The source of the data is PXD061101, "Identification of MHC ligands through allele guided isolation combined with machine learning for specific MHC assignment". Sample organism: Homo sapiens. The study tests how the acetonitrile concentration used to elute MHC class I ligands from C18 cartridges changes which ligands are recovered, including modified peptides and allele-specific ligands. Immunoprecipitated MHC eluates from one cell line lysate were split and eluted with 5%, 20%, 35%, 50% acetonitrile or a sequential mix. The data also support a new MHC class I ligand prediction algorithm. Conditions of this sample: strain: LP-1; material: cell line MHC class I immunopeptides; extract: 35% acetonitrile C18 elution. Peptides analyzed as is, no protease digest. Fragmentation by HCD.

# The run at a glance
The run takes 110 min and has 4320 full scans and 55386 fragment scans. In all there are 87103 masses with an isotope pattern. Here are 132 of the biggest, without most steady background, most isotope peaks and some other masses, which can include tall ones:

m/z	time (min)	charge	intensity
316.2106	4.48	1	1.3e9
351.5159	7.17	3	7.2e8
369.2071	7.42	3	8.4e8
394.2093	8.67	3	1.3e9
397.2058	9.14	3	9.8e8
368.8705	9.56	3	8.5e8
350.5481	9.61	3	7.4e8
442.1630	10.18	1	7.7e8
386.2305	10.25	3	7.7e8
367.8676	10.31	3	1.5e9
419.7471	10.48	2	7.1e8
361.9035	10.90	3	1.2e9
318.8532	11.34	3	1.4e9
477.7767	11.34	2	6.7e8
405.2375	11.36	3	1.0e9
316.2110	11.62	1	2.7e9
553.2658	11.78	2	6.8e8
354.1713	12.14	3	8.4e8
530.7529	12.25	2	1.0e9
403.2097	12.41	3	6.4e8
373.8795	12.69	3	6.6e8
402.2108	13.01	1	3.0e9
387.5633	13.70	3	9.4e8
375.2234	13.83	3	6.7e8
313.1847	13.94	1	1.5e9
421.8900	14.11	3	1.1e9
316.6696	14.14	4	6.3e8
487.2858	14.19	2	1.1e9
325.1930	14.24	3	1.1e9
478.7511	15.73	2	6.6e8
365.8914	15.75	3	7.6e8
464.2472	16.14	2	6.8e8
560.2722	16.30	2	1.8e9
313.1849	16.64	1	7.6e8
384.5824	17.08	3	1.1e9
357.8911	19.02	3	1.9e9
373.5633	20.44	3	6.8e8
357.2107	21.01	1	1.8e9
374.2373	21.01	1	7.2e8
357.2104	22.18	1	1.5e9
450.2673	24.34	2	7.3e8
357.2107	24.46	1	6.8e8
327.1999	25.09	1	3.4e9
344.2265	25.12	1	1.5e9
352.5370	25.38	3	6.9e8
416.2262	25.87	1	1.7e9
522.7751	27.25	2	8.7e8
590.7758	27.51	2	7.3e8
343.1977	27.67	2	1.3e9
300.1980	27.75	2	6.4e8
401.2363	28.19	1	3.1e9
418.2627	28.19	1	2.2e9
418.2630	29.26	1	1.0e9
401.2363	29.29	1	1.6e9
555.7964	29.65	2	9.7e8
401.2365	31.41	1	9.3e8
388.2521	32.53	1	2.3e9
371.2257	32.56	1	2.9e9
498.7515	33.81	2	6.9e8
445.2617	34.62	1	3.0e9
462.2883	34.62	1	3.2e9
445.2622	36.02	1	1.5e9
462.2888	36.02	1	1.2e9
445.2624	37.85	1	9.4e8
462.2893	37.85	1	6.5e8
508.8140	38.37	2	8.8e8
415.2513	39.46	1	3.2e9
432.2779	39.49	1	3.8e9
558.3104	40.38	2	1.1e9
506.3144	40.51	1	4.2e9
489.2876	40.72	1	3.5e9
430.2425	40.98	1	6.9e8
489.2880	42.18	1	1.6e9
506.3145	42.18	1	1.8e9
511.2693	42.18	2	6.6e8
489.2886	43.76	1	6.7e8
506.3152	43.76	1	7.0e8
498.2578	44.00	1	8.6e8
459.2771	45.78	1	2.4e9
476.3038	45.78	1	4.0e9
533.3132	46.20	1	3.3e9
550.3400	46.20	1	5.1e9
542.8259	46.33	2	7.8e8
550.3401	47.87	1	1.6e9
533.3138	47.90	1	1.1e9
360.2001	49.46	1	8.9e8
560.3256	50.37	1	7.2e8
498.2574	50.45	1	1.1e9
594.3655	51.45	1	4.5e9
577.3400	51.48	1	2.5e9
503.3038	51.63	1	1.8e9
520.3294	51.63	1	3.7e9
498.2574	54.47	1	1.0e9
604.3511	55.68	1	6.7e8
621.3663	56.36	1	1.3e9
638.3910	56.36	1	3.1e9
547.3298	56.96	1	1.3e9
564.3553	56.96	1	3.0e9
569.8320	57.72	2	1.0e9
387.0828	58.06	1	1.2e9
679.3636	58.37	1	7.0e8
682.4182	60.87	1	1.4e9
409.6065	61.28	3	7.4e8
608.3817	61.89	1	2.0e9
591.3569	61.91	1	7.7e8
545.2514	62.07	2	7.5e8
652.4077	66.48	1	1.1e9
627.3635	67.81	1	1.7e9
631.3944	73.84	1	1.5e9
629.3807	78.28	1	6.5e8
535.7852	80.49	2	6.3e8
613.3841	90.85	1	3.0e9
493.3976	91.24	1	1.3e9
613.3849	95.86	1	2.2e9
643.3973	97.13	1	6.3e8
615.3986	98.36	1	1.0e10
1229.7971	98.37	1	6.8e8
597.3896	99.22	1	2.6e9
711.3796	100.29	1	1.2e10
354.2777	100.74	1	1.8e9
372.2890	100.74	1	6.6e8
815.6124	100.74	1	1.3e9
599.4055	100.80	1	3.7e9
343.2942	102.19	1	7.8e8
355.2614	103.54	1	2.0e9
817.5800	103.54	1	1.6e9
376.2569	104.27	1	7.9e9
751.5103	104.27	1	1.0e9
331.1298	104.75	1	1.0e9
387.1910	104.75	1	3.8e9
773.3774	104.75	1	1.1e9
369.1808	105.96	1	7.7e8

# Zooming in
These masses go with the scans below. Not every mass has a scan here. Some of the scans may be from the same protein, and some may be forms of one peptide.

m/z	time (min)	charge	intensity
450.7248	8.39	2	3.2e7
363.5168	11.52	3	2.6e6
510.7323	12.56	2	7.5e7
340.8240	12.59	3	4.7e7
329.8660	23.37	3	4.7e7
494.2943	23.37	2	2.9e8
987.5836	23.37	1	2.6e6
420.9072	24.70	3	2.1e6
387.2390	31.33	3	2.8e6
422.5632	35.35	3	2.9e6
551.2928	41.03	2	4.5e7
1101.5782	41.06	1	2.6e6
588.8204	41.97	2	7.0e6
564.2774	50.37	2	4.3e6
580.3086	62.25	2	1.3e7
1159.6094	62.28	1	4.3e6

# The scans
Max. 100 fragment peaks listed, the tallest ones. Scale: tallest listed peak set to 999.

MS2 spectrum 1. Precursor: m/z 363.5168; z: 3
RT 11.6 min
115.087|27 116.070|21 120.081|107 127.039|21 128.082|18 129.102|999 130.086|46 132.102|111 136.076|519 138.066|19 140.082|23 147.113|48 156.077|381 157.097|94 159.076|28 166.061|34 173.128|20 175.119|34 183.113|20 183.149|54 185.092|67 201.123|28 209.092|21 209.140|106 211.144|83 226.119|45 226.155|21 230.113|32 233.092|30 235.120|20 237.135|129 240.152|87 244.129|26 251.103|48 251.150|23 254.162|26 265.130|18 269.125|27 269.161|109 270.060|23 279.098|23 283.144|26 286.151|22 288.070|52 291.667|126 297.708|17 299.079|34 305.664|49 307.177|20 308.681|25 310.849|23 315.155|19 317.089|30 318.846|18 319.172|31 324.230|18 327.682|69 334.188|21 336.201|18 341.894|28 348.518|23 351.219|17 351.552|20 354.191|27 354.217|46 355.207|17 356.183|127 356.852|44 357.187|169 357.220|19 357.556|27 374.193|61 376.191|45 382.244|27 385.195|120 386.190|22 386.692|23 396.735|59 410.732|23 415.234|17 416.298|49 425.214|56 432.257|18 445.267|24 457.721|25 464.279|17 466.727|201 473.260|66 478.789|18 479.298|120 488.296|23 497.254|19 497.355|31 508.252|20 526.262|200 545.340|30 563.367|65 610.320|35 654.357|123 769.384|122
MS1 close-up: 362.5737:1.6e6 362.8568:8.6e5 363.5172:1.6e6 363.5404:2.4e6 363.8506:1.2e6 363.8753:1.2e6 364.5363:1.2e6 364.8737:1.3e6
Assigned peaks:
- y3 +SRY, 425.214
- y4 +T, 526.262
- y5 +K, 654.357
- y5++, 327.682
- y6 +D, 769.384
- y6++, 385.195
- y7++ +Y, 466.727
- b2 +GV, 157.097
- y4-H2O, 508.252
- y5-NH3++, 319.172
- y7-H2O++, 457.721
- a2, 129.102
- DK internal, 244.129
- YD-CO internal, 251.103
- YD internal, 279.098
- imm(Y), 136.076
Rank 1: GVYDKTSRY (0.99)
Source protein: BBSome complex member BBS2 (BBS2, Q9BXC9)

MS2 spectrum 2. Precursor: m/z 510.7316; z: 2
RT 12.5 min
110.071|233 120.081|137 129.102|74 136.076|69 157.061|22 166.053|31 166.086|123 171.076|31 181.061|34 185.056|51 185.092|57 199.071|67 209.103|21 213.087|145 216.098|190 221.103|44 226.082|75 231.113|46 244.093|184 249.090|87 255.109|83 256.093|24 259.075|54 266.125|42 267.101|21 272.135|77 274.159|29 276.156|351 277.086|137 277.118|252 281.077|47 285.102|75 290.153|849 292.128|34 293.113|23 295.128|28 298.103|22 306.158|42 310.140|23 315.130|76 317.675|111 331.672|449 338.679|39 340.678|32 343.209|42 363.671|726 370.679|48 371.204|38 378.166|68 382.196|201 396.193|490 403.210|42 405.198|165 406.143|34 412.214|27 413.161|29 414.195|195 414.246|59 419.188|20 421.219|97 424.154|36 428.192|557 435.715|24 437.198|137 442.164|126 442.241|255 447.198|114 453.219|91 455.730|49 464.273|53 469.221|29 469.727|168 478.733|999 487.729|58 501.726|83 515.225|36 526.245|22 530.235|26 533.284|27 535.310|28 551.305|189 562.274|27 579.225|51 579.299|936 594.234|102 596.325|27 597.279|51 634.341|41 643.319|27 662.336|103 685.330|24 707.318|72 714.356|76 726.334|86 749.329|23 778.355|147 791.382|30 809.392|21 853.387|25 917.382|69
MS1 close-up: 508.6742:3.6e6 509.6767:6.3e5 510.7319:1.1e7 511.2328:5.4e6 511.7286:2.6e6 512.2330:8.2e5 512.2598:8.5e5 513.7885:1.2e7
Assigned peaks:
- y1 +F, 166.086
- y2 +E, 295.128
- y3 +M(ox), 442.164
- y4 +H, 579.225
- y6 +VA, 749.329
- y7++ +R, 453.219
- b2 +DR, 272.135
- b3 +V, 371.204
- b4 +A, 442.241
- b5 +H, 579.299
- b5++, 290.153
- b6 +M(ox), 726.334
- b6++, 363.671
- b7++ +E, 428.192
- y2-H2O, 277.118
- y3-CH4SO, 378.166
- y3-H2O, 424.154
- y4-CH4SO, 515.225
- y6-CH4SO, 685.330
- y7-CH4SO++, 421.219
- b2-NH3, 255.109
- b5-NH3, 562.274
- b6-CH4SO, 662.336
- b7-CH4SO, 791.382
- b7-H2O++, 419.188
- a3, 343.209
- a4, 414.246
- a5, 551.305
- precursor-CH4SO++, 478.733
- precursor-H2O++, 501.726
- AH internal, 209.103
- M(ox)E-CO internal, 249.090
- M(ox)E-H2O internal, 259.075
- M(ox)E internal, 277.086
- HM(ox) internal, 285.102
- RVAH internal, 464.273
- imm(H), 110.071
- imm(F), 120.081
Rank 1: DRVAHM(ox)EF (0.99)
Source protein: Spectrin beta chain, non-erythrocytic 1 (SPTBN1, Q01082)

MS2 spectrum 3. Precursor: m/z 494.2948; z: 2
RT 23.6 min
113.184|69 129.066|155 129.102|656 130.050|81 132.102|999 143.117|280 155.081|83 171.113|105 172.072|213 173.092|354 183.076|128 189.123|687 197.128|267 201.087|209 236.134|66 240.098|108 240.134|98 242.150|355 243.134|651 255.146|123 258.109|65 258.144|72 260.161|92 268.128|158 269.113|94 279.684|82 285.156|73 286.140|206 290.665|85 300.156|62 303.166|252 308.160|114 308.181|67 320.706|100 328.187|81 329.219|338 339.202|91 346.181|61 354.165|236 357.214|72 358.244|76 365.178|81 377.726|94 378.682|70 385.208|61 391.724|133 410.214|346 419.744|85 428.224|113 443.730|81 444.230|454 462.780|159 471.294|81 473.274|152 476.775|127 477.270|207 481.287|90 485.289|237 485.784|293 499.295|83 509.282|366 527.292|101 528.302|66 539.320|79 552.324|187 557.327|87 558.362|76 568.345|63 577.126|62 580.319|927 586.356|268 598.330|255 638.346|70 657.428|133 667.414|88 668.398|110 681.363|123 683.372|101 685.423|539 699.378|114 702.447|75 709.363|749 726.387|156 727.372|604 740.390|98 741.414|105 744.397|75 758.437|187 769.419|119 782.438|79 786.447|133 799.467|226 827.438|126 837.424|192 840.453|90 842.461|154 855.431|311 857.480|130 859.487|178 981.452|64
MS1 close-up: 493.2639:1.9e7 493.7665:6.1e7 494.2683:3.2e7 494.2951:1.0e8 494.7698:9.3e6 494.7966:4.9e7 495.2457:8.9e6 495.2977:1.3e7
Assigned peaks:
- y1 +L, 132.102
- y2 +G, 189.123
- y3 +N, 303.166
- y7, 758.437
- y8 +T, 859.487
- b3 +KTK, 358.244
- b4 +D, 473.274
- b5 +I, 586.356
- b6 +V, 685.423
- b7 +N, 799.467
- y2-H2O, 171.113
- y3-H2O, 285.156
- y3-NH3, 286.140
- y4-NH3, 385.208
- y7-NH3, 741.414
- y8-NH3, 842.461
- b5-H2O, 568.345
- b6-H2O, 667.414
- b6-NH3, 668.398
- b7-NH3, 782.438
- b7-NH3++, 391.724
- b8-H2O++, 419.744
- a5, 558.362
- a6, 657.428
- precursor-H2O++, 485.289
- precursor-NH3++, 485.784
- DIV internal, 328.187
- KDI internal, 357.214
Rank 1: KTKDIVNGL (0.99)
Source protein: F-actin-capping protein subunit beta (CAPZB, P47756)

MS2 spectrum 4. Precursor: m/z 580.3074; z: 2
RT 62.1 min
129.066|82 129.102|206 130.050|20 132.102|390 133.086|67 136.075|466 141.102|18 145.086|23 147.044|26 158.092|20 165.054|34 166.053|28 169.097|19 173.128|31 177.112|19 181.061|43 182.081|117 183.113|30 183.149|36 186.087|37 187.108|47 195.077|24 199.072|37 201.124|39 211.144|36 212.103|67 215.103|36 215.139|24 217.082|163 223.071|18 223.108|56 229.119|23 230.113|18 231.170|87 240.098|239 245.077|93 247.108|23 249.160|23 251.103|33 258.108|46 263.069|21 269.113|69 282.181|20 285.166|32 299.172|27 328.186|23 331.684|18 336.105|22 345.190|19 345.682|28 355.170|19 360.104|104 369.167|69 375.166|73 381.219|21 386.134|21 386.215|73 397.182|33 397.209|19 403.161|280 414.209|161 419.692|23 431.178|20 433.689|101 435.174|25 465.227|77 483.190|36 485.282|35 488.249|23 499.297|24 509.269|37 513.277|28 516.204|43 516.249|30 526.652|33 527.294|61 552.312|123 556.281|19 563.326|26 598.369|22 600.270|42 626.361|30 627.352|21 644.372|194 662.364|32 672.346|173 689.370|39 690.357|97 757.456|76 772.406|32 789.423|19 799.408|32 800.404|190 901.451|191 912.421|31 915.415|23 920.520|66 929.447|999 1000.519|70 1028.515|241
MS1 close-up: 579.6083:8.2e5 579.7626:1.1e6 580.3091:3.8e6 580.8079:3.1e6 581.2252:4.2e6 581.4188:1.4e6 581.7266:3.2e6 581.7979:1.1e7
Assigned peaks:
- y1 +L, 132.102
- y2 +V, 231.170
- y5 +RQE, 644.372
- y6 +L, 757.456
- y7 +Y, 920.520
- b2 +(pyro)-QQ, 240.098
- b3 +Y, 403.161
- b4 +L, 516.249
- b5 +R, 672.346
- b6 +Q, 800.404
- b7 +E, 929.447
- b7++, 465.227
- b8 +V, 1028.515
- y5-H2O, 626.361
- b2-NH3, 223.071
- b3-NH3, 386.134
- b7-NH3, 912.421
- a2, 212.103
- a3, 375.166
- a4, 488.249
- a6, 772.406
- a7, 901.451
- a8, 1000.519
- EV-CO internal, 201.124
- EV internal, 229.119
- QE-CO internal, 230.113
- QE internal, 258.108
- RQ internal, 285.166
- RQE internal, 414.209
- RQEV internal, 513.277
- LRQE internal, 527.294
- imm(Y), 136.075
Rank 1: (pyro)-QQYLRQEVL (0.99)
Source protein: Synaptosomal-associated protein 29 (SNAP29, O95721)

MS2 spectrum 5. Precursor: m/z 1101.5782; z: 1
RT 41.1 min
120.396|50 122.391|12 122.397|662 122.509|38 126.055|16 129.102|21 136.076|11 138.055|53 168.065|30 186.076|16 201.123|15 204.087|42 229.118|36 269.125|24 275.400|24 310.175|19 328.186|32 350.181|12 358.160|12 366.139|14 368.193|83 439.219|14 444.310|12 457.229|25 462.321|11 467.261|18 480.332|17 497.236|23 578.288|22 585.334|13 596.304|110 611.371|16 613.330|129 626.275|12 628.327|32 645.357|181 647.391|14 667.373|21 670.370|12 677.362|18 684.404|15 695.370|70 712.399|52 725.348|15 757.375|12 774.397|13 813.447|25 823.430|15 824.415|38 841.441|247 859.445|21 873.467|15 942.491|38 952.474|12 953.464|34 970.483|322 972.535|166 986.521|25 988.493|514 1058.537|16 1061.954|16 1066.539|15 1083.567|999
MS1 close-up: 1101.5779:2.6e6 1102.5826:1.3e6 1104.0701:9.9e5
Assigned peaks:
- y5, 645.357
- y6 +E, 774.397
- y7 +V, 873.467
- y8 +V, 972.535
- b2 +EV, 229.118
- b3 +V, 328.186
- b4 +E, 457.229
- b5 +R, 613.330
- b6 +V, 712.399
- b7 +E, 841.441
- b8 +E, 970.483
- y5-NH3, 628.327
- y6-NH3, 757.375
- b4-H2O, 439.219
- b5-NH3, 596.304
- b6-NH3, 695.370
- b7-H2O, 823.430
- b7-NH3, 824.415
- b8-H2O, 952.474
- b8-NH3, 953.464
- a2, 201.123
- a5, 585.334
- a6, 684.404
- a7, 813.447
- a8, 942.491
- precursor-H2O, 1083.567
- VEE internal, 358.160
Rank 1: EVVERVEEL (0.99)
Source protein: Probable helicase with zinc finger domain (HELZ, P42694)

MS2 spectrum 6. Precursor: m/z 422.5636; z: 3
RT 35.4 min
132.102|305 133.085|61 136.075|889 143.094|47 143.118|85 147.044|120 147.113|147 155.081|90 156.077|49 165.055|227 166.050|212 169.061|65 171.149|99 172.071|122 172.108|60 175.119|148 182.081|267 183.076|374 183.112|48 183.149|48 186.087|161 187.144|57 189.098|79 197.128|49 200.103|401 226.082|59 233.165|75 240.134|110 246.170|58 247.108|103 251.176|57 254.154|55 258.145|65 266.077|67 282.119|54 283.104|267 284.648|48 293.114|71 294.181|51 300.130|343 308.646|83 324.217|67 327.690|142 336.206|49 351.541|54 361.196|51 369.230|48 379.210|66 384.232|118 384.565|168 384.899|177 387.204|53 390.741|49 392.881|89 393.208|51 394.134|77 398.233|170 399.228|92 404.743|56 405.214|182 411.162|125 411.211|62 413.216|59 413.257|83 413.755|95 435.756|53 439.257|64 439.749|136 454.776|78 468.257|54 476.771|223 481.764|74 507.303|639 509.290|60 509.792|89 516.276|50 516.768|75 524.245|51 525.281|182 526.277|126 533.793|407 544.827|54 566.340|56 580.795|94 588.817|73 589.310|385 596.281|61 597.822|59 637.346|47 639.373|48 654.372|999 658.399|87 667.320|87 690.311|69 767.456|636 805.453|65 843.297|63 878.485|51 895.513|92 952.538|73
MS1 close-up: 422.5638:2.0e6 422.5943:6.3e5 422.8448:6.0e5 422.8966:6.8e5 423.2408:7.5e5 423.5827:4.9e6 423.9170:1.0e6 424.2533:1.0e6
Assigned peaks:
- y1 +K, 147.113
- y2 +F, 294.181
- y4 +GR, 507.303
- y4++, 254.154
- y5 +F, 654.372
- y5++, 327.690
- y6 +L, 767.456
- y6++, 384.232
- y7 +Q, 895.513
- y8 +G, 952.538
- y8++, 476.771
- y9++ +N, 533.793
- y10++ +Q, 597.822
- b2 +AQ, 200.103
- y5-NH3, 637.346
- y7-NH3, 878.485
- y7-NH3++, 439.749
- y8-NH3++, 468.257
- y9-NH3++, 525.281
- y10-NH3++, 589.310
- b2-NH3, 183.076
- a2, 172.108
- QNG internal, 300.130
- FGR internal, 361.196
- NGQL internal, 413.216
Rank 1: AQNGQLFGRFK (0.99)
Source protein: Probable helicase with zinc finger domain (HELZ, P42694)

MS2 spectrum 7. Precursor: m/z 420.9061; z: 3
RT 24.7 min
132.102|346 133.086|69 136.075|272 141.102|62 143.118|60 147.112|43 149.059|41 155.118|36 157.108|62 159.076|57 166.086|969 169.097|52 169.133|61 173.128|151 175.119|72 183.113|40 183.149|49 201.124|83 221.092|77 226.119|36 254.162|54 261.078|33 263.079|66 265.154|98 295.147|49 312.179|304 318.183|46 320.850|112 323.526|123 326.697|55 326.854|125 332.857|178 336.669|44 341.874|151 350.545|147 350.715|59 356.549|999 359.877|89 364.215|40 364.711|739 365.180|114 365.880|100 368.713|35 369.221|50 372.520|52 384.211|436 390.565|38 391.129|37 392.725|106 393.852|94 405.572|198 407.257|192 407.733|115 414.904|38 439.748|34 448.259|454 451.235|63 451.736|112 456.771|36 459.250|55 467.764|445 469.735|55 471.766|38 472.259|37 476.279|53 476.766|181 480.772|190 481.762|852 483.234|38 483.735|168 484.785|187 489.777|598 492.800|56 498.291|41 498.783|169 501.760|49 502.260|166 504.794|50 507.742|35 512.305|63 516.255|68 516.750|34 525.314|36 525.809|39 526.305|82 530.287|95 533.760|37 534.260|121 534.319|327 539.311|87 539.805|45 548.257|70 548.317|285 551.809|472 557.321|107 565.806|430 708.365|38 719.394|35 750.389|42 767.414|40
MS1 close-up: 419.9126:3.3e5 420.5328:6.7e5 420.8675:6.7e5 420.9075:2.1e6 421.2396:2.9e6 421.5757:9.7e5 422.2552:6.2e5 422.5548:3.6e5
Assigned peaks:
- y1 +F, 166.086
- y2 +V, 265.154
- b2 +RP, 254.162
- b5++ +RLE, 326.697
- b6 +D, 767.414
- b6++, 384.211
- b7++ +K, 448.259
- b8++ +T, 498.783
- b9++ +V, 548.317
- b5-NH3++, 318.183
- b6-NH3, 750.389
- b7-NH3++, 439.748
- b8-H2O++, 489.777
- b9-H2O++, 539.311
- b9-NH3++, 539.805
- precursor-H2O+++, 414.904
Rank 1: RPRLEDKTVF (0.99)
Source protein: DNA-dependent metalloprotease SPRTN (SPRTN, Q9H040)

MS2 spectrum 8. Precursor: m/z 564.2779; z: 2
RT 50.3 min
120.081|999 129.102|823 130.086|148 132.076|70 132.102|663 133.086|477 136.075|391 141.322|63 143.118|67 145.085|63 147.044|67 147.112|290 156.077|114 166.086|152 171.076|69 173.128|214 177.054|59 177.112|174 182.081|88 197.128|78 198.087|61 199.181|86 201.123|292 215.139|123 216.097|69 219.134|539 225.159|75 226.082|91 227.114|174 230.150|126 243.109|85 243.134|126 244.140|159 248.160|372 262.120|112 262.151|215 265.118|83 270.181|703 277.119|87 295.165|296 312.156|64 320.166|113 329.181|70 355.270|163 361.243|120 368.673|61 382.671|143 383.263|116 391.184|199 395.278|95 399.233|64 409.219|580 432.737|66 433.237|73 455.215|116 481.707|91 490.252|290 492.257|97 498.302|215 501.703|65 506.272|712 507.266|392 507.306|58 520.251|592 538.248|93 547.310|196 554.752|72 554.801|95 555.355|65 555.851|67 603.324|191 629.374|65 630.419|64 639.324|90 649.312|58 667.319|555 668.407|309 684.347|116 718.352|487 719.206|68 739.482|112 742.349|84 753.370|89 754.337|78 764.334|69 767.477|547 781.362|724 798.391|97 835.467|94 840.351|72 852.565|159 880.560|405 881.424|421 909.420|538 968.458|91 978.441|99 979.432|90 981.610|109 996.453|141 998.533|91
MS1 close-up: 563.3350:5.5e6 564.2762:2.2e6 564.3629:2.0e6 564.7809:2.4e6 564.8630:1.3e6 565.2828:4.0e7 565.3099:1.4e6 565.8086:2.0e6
Assigned peaks:
- y1 +L, 132.102
- y2 +S, 219.134
- b2 +SR, 244.140
- b4 +FE, 520.251
- b5 +F, 667.319
- b6 +N, 781.362
- b6++, 391.184
- b7 +Q, 909.420
- b7++, 455.215
- b8 +S, 996.453
- y2-H2O, 201.123
- y3-H2O, 329.181
- b2-NH3, 227.114
- b5-H2O, 649.312
- b6-NH3, 764.334
- b6-NH3++, 382.671
- b8-H2O, 978.441
- b8-NH3, 979.432
- a4, 492.257
- a5, 639.324
- a6, 753.370
- a7, 881.424
- a8, 968.458
- imm(F), 120.081
Rank 1: SRFEFNQSL (0.95)
Source protein: Ubiquitin carboxyl-terminal hydrolase 28 (USP28, Q96RU2)

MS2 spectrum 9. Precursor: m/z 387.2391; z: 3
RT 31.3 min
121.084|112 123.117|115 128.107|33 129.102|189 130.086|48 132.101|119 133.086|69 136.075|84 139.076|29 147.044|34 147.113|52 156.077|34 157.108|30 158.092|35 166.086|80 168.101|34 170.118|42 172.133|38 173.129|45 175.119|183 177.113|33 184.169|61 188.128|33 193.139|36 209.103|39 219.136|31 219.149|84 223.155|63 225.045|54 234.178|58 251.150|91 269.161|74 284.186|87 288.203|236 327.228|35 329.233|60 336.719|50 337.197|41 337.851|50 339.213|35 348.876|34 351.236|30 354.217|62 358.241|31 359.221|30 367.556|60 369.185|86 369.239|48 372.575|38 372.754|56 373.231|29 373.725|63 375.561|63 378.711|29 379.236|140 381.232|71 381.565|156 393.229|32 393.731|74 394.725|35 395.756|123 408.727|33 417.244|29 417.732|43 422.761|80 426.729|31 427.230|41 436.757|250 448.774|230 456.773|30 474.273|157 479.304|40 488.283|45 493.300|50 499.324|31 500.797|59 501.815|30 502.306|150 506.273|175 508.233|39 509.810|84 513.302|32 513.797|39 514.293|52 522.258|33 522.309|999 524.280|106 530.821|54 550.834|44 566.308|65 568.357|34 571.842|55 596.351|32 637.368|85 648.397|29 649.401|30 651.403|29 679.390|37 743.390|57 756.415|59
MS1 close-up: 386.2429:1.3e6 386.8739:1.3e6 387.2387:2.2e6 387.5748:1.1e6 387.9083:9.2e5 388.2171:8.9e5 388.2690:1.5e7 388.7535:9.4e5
Assigned peaks:
- y1 +R, 175.119
- y2 +L, 288.203
- y3 +E, 417.244
- y4 +A, 488.283
- y6++ +IR, 379.236
- y8++ +FR, 530.821
- y8+++, 354.217
- b5++, 336.719
- b7++ +AE, 436.757
- b8++ +L, 493.300
- y1-H2O, 157.108
- y1-NH3, 158.092
- y7-NH3++, 448.774
- y8-NH3++, 522.309
- a2, 219.149
- precursor-H2O+++, 381.232
- precursor-NH3+++, 381.565
Rank 1: VFRIRAELR (0.95)
Source protein: Probable helicase with zinc finger domain (HELZ, P42694)

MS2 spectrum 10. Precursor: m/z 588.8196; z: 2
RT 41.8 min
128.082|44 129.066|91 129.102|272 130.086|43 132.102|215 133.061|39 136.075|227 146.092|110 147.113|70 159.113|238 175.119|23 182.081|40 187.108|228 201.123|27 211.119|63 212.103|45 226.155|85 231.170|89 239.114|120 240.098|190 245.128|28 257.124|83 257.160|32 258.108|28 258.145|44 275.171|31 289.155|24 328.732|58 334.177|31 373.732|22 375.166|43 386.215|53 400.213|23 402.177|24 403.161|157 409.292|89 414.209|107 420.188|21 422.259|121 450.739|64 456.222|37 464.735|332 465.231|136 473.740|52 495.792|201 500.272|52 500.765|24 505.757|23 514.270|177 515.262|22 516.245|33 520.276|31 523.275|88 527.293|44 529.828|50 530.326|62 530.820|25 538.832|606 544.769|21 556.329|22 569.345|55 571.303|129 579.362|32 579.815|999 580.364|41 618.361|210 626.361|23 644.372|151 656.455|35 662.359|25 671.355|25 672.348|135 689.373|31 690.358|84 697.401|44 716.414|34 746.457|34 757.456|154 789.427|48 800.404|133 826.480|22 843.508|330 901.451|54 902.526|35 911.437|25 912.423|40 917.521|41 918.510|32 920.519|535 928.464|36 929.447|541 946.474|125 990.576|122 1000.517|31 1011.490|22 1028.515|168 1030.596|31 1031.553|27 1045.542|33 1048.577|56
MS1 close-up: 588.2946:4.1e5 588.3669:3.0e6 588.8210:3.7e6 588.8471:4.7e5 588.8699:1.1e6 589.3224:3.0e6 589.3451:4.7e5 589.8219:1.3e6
Relative to scan 4, this peptide measures about 17.02 Da heavier. Shared peaks include scan 4's y1, y2, y5, y6 and y7. Moved by the same mass, divided by the ion's charge: that scan's b2 to 257.124, b3 to 420.188, b5 to 689.373, b7 to 946.474, b7++ to 473.740.
Assigned peaks:
- y1 +L, 132.102
- y2 +V, 231.170
- y5 +RQE, 644.372
- y6 +L, 757.456
- y7 +Y, 920.519
- y8 +Q, 1048.577
- b2 +QQ, 257.124
- b3 +Y, 420.188
- b5 +LR, 689.373
- b7 +QE, 946.474
- b7++, 473.740
- b8 +V, 1045.542
- b8++, 523.275
- y5-H2O, 626.361
- y8-NH3, 1031.553
- b2-H2O, 239.114
- b2-NH3, 240.098
- b3-H2O, 402.177
- b3-NH3, 403.161
- b4-H2O, 515.262
- b4-NH3, 516.245
- b5-NH3, 672.348
- b6-NH3, 800.404
- b6-H2O++, 400.213
- b7-H2O, 928.464
- b7-NH3, 929.447
- b7-H2O++, 464.735
- b7-NH3++, 465.231
- b8-NH3, 1028.515
- b8-H2O++, 514.270
- precursor-H2O++, 579.815
- QE internal, 258.108
- RQE internal, 414.209
- LRQE internal, 527.293
- imm(Y), 136.075
Rank 1: QQYLRQEVL (0.99)
Source protein: Synaptosomal-associated protein 29 (SNAP29, O95721)

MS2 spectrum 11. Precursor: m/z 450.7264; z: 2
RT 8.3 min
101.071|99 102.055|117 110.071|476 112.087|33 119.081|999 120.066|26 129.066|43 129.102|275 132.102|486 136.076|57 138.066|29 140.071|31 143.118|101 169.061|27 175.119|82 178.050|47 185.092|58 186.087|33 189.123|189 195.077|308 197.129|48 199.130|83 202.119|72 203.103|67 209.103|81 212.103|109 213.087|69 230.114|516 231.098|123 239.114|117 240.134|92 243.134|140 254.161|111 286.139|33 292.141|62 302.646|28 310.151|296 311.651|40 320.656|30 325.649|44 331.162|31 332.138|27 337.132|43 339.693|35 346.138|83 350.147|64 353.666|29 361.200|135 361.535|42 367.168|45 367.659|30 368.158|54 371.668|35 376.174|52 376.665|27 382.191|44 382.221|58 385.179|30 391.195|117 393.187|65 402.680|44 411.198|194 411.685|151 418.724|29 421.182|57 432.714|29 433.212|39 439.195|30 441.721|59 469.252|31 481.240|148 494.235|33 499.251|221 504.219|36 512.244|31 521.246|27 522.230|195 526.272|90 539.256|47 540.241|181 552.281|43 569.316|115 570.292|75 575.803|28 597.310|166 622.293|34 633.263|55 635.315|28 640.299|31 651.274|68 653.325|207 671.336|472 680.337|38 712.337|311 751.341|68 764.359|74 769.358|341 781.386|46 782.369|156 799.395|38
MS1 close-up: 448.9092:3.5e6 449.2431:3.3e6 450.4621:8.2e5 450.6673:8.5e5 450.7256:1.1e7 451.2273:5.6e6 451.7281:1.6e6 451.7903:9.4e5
Assigned peaks:
- y1 +L, 132.102
- y4 +HTE, 499.251
- y5 +A, 570.292
- y6 +T, 671.336
- y7 +Q, 799.395
- b2 +TQ, 230.114
- b3 +T, 331.162
- b5 +AH, 539.256
- b6 +T, 640.299
- b6++, 320.656
- b7 +E, 769.358
- b7++, 385.179
- y2-H2O, 243.134
- y4-H2O, 481.240
- y5-H2O, 552.281
- y6-H2O, 653.325
- y7-H2O, 781.386
- y7-NH3, 782.369
- y7-H2O++, 391.195
- b2-H2O, 212.103
- b2-NH3, 213.087
- b5-H2O, 521.246
- b5-NH3, 522.230
- b6-H2O, 622.293
- b6-H2O++, 311.651
- b7-H2O, 751.341
- b7-H2O++, 376.174
- b7-NH3++, 376.665
- a2, 202.119
- precursor-H2O++, 441.721
- TE-CO internal, 203.103
- AH internal, 209.103
- TE internal, 231.098
- HT internal, 239.114
- TAH-H2O internal, 292.141
- TAH internal, 310.151
- HTE-H2O internal, 350.147
- HTE internal, 368.158
- TAHT internal, 411.198
- AHTE internal, 439.195
- imm(Q), 101.071
- imm(E), 102.055
- imm(H), 110.071
Rank 1: TQTAHTEL (0.99)
Source protein: BBSome complex member BBS2 (BBS2, Q9BXC9)

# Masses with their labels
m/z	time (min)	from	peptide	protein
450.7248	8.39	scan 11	TQTAHTEL	BBS2
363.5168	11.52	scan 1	GVYDKTSRY	BBS2
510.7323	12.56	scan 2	DRVAHM(ox)EF	SPTBN1
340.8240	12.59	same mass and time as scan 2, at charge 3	DRVAHM(ox)EF	SPTBN1
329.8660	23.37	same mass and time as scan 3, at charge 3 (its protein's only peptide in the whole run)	KTKDIVNGL	CAPZB (rests on one peptide)
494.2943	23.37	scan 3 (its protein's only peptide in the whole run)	KTKDIVNGL	CAPZB (rests on one peptide)
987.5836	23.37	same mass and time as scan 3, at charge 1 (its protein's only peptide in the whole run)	KTKDIVNGL	CAPZB (rests on one peptide)
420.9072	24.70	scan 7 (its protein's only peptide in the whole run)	RPRLEDKTVF	SPRTN (rests on one peptide)
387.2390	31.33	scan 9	VFRIRAELR	HELZ
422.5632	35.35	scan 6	AQNGQLFGRFK	HELZ
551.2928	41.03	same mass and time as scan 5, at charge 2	EVVERVEEL	HELZ
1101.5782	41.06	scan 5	EVVERVEEL	HELZ
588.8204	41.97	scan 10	QQYLRQEVL	SNAP29
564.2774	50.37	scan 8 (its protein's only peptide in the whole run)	SRFEFNQSL	USP28 (rests on one peptide)
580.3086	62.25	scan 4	(pyro)-QQYLRQEVL	SNAP29
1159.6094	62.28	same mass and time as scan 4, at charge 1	(pyro)-QQYLRQEVL	SNAP29

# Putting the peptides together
- Scans 1 and 11: 2 peptides of BBSome complex member BBS2 (BBS2, Q9BXC9). These scans cover residues 227-235 and 395-402 of its 721 residues.
- Scans 5, 6 and 9: 3 peptides of Probable helicase with zinc finger domain (HELZ, P42694). These scans cover residues 502-512, 926-934 and 960-968 of its 1942 residues.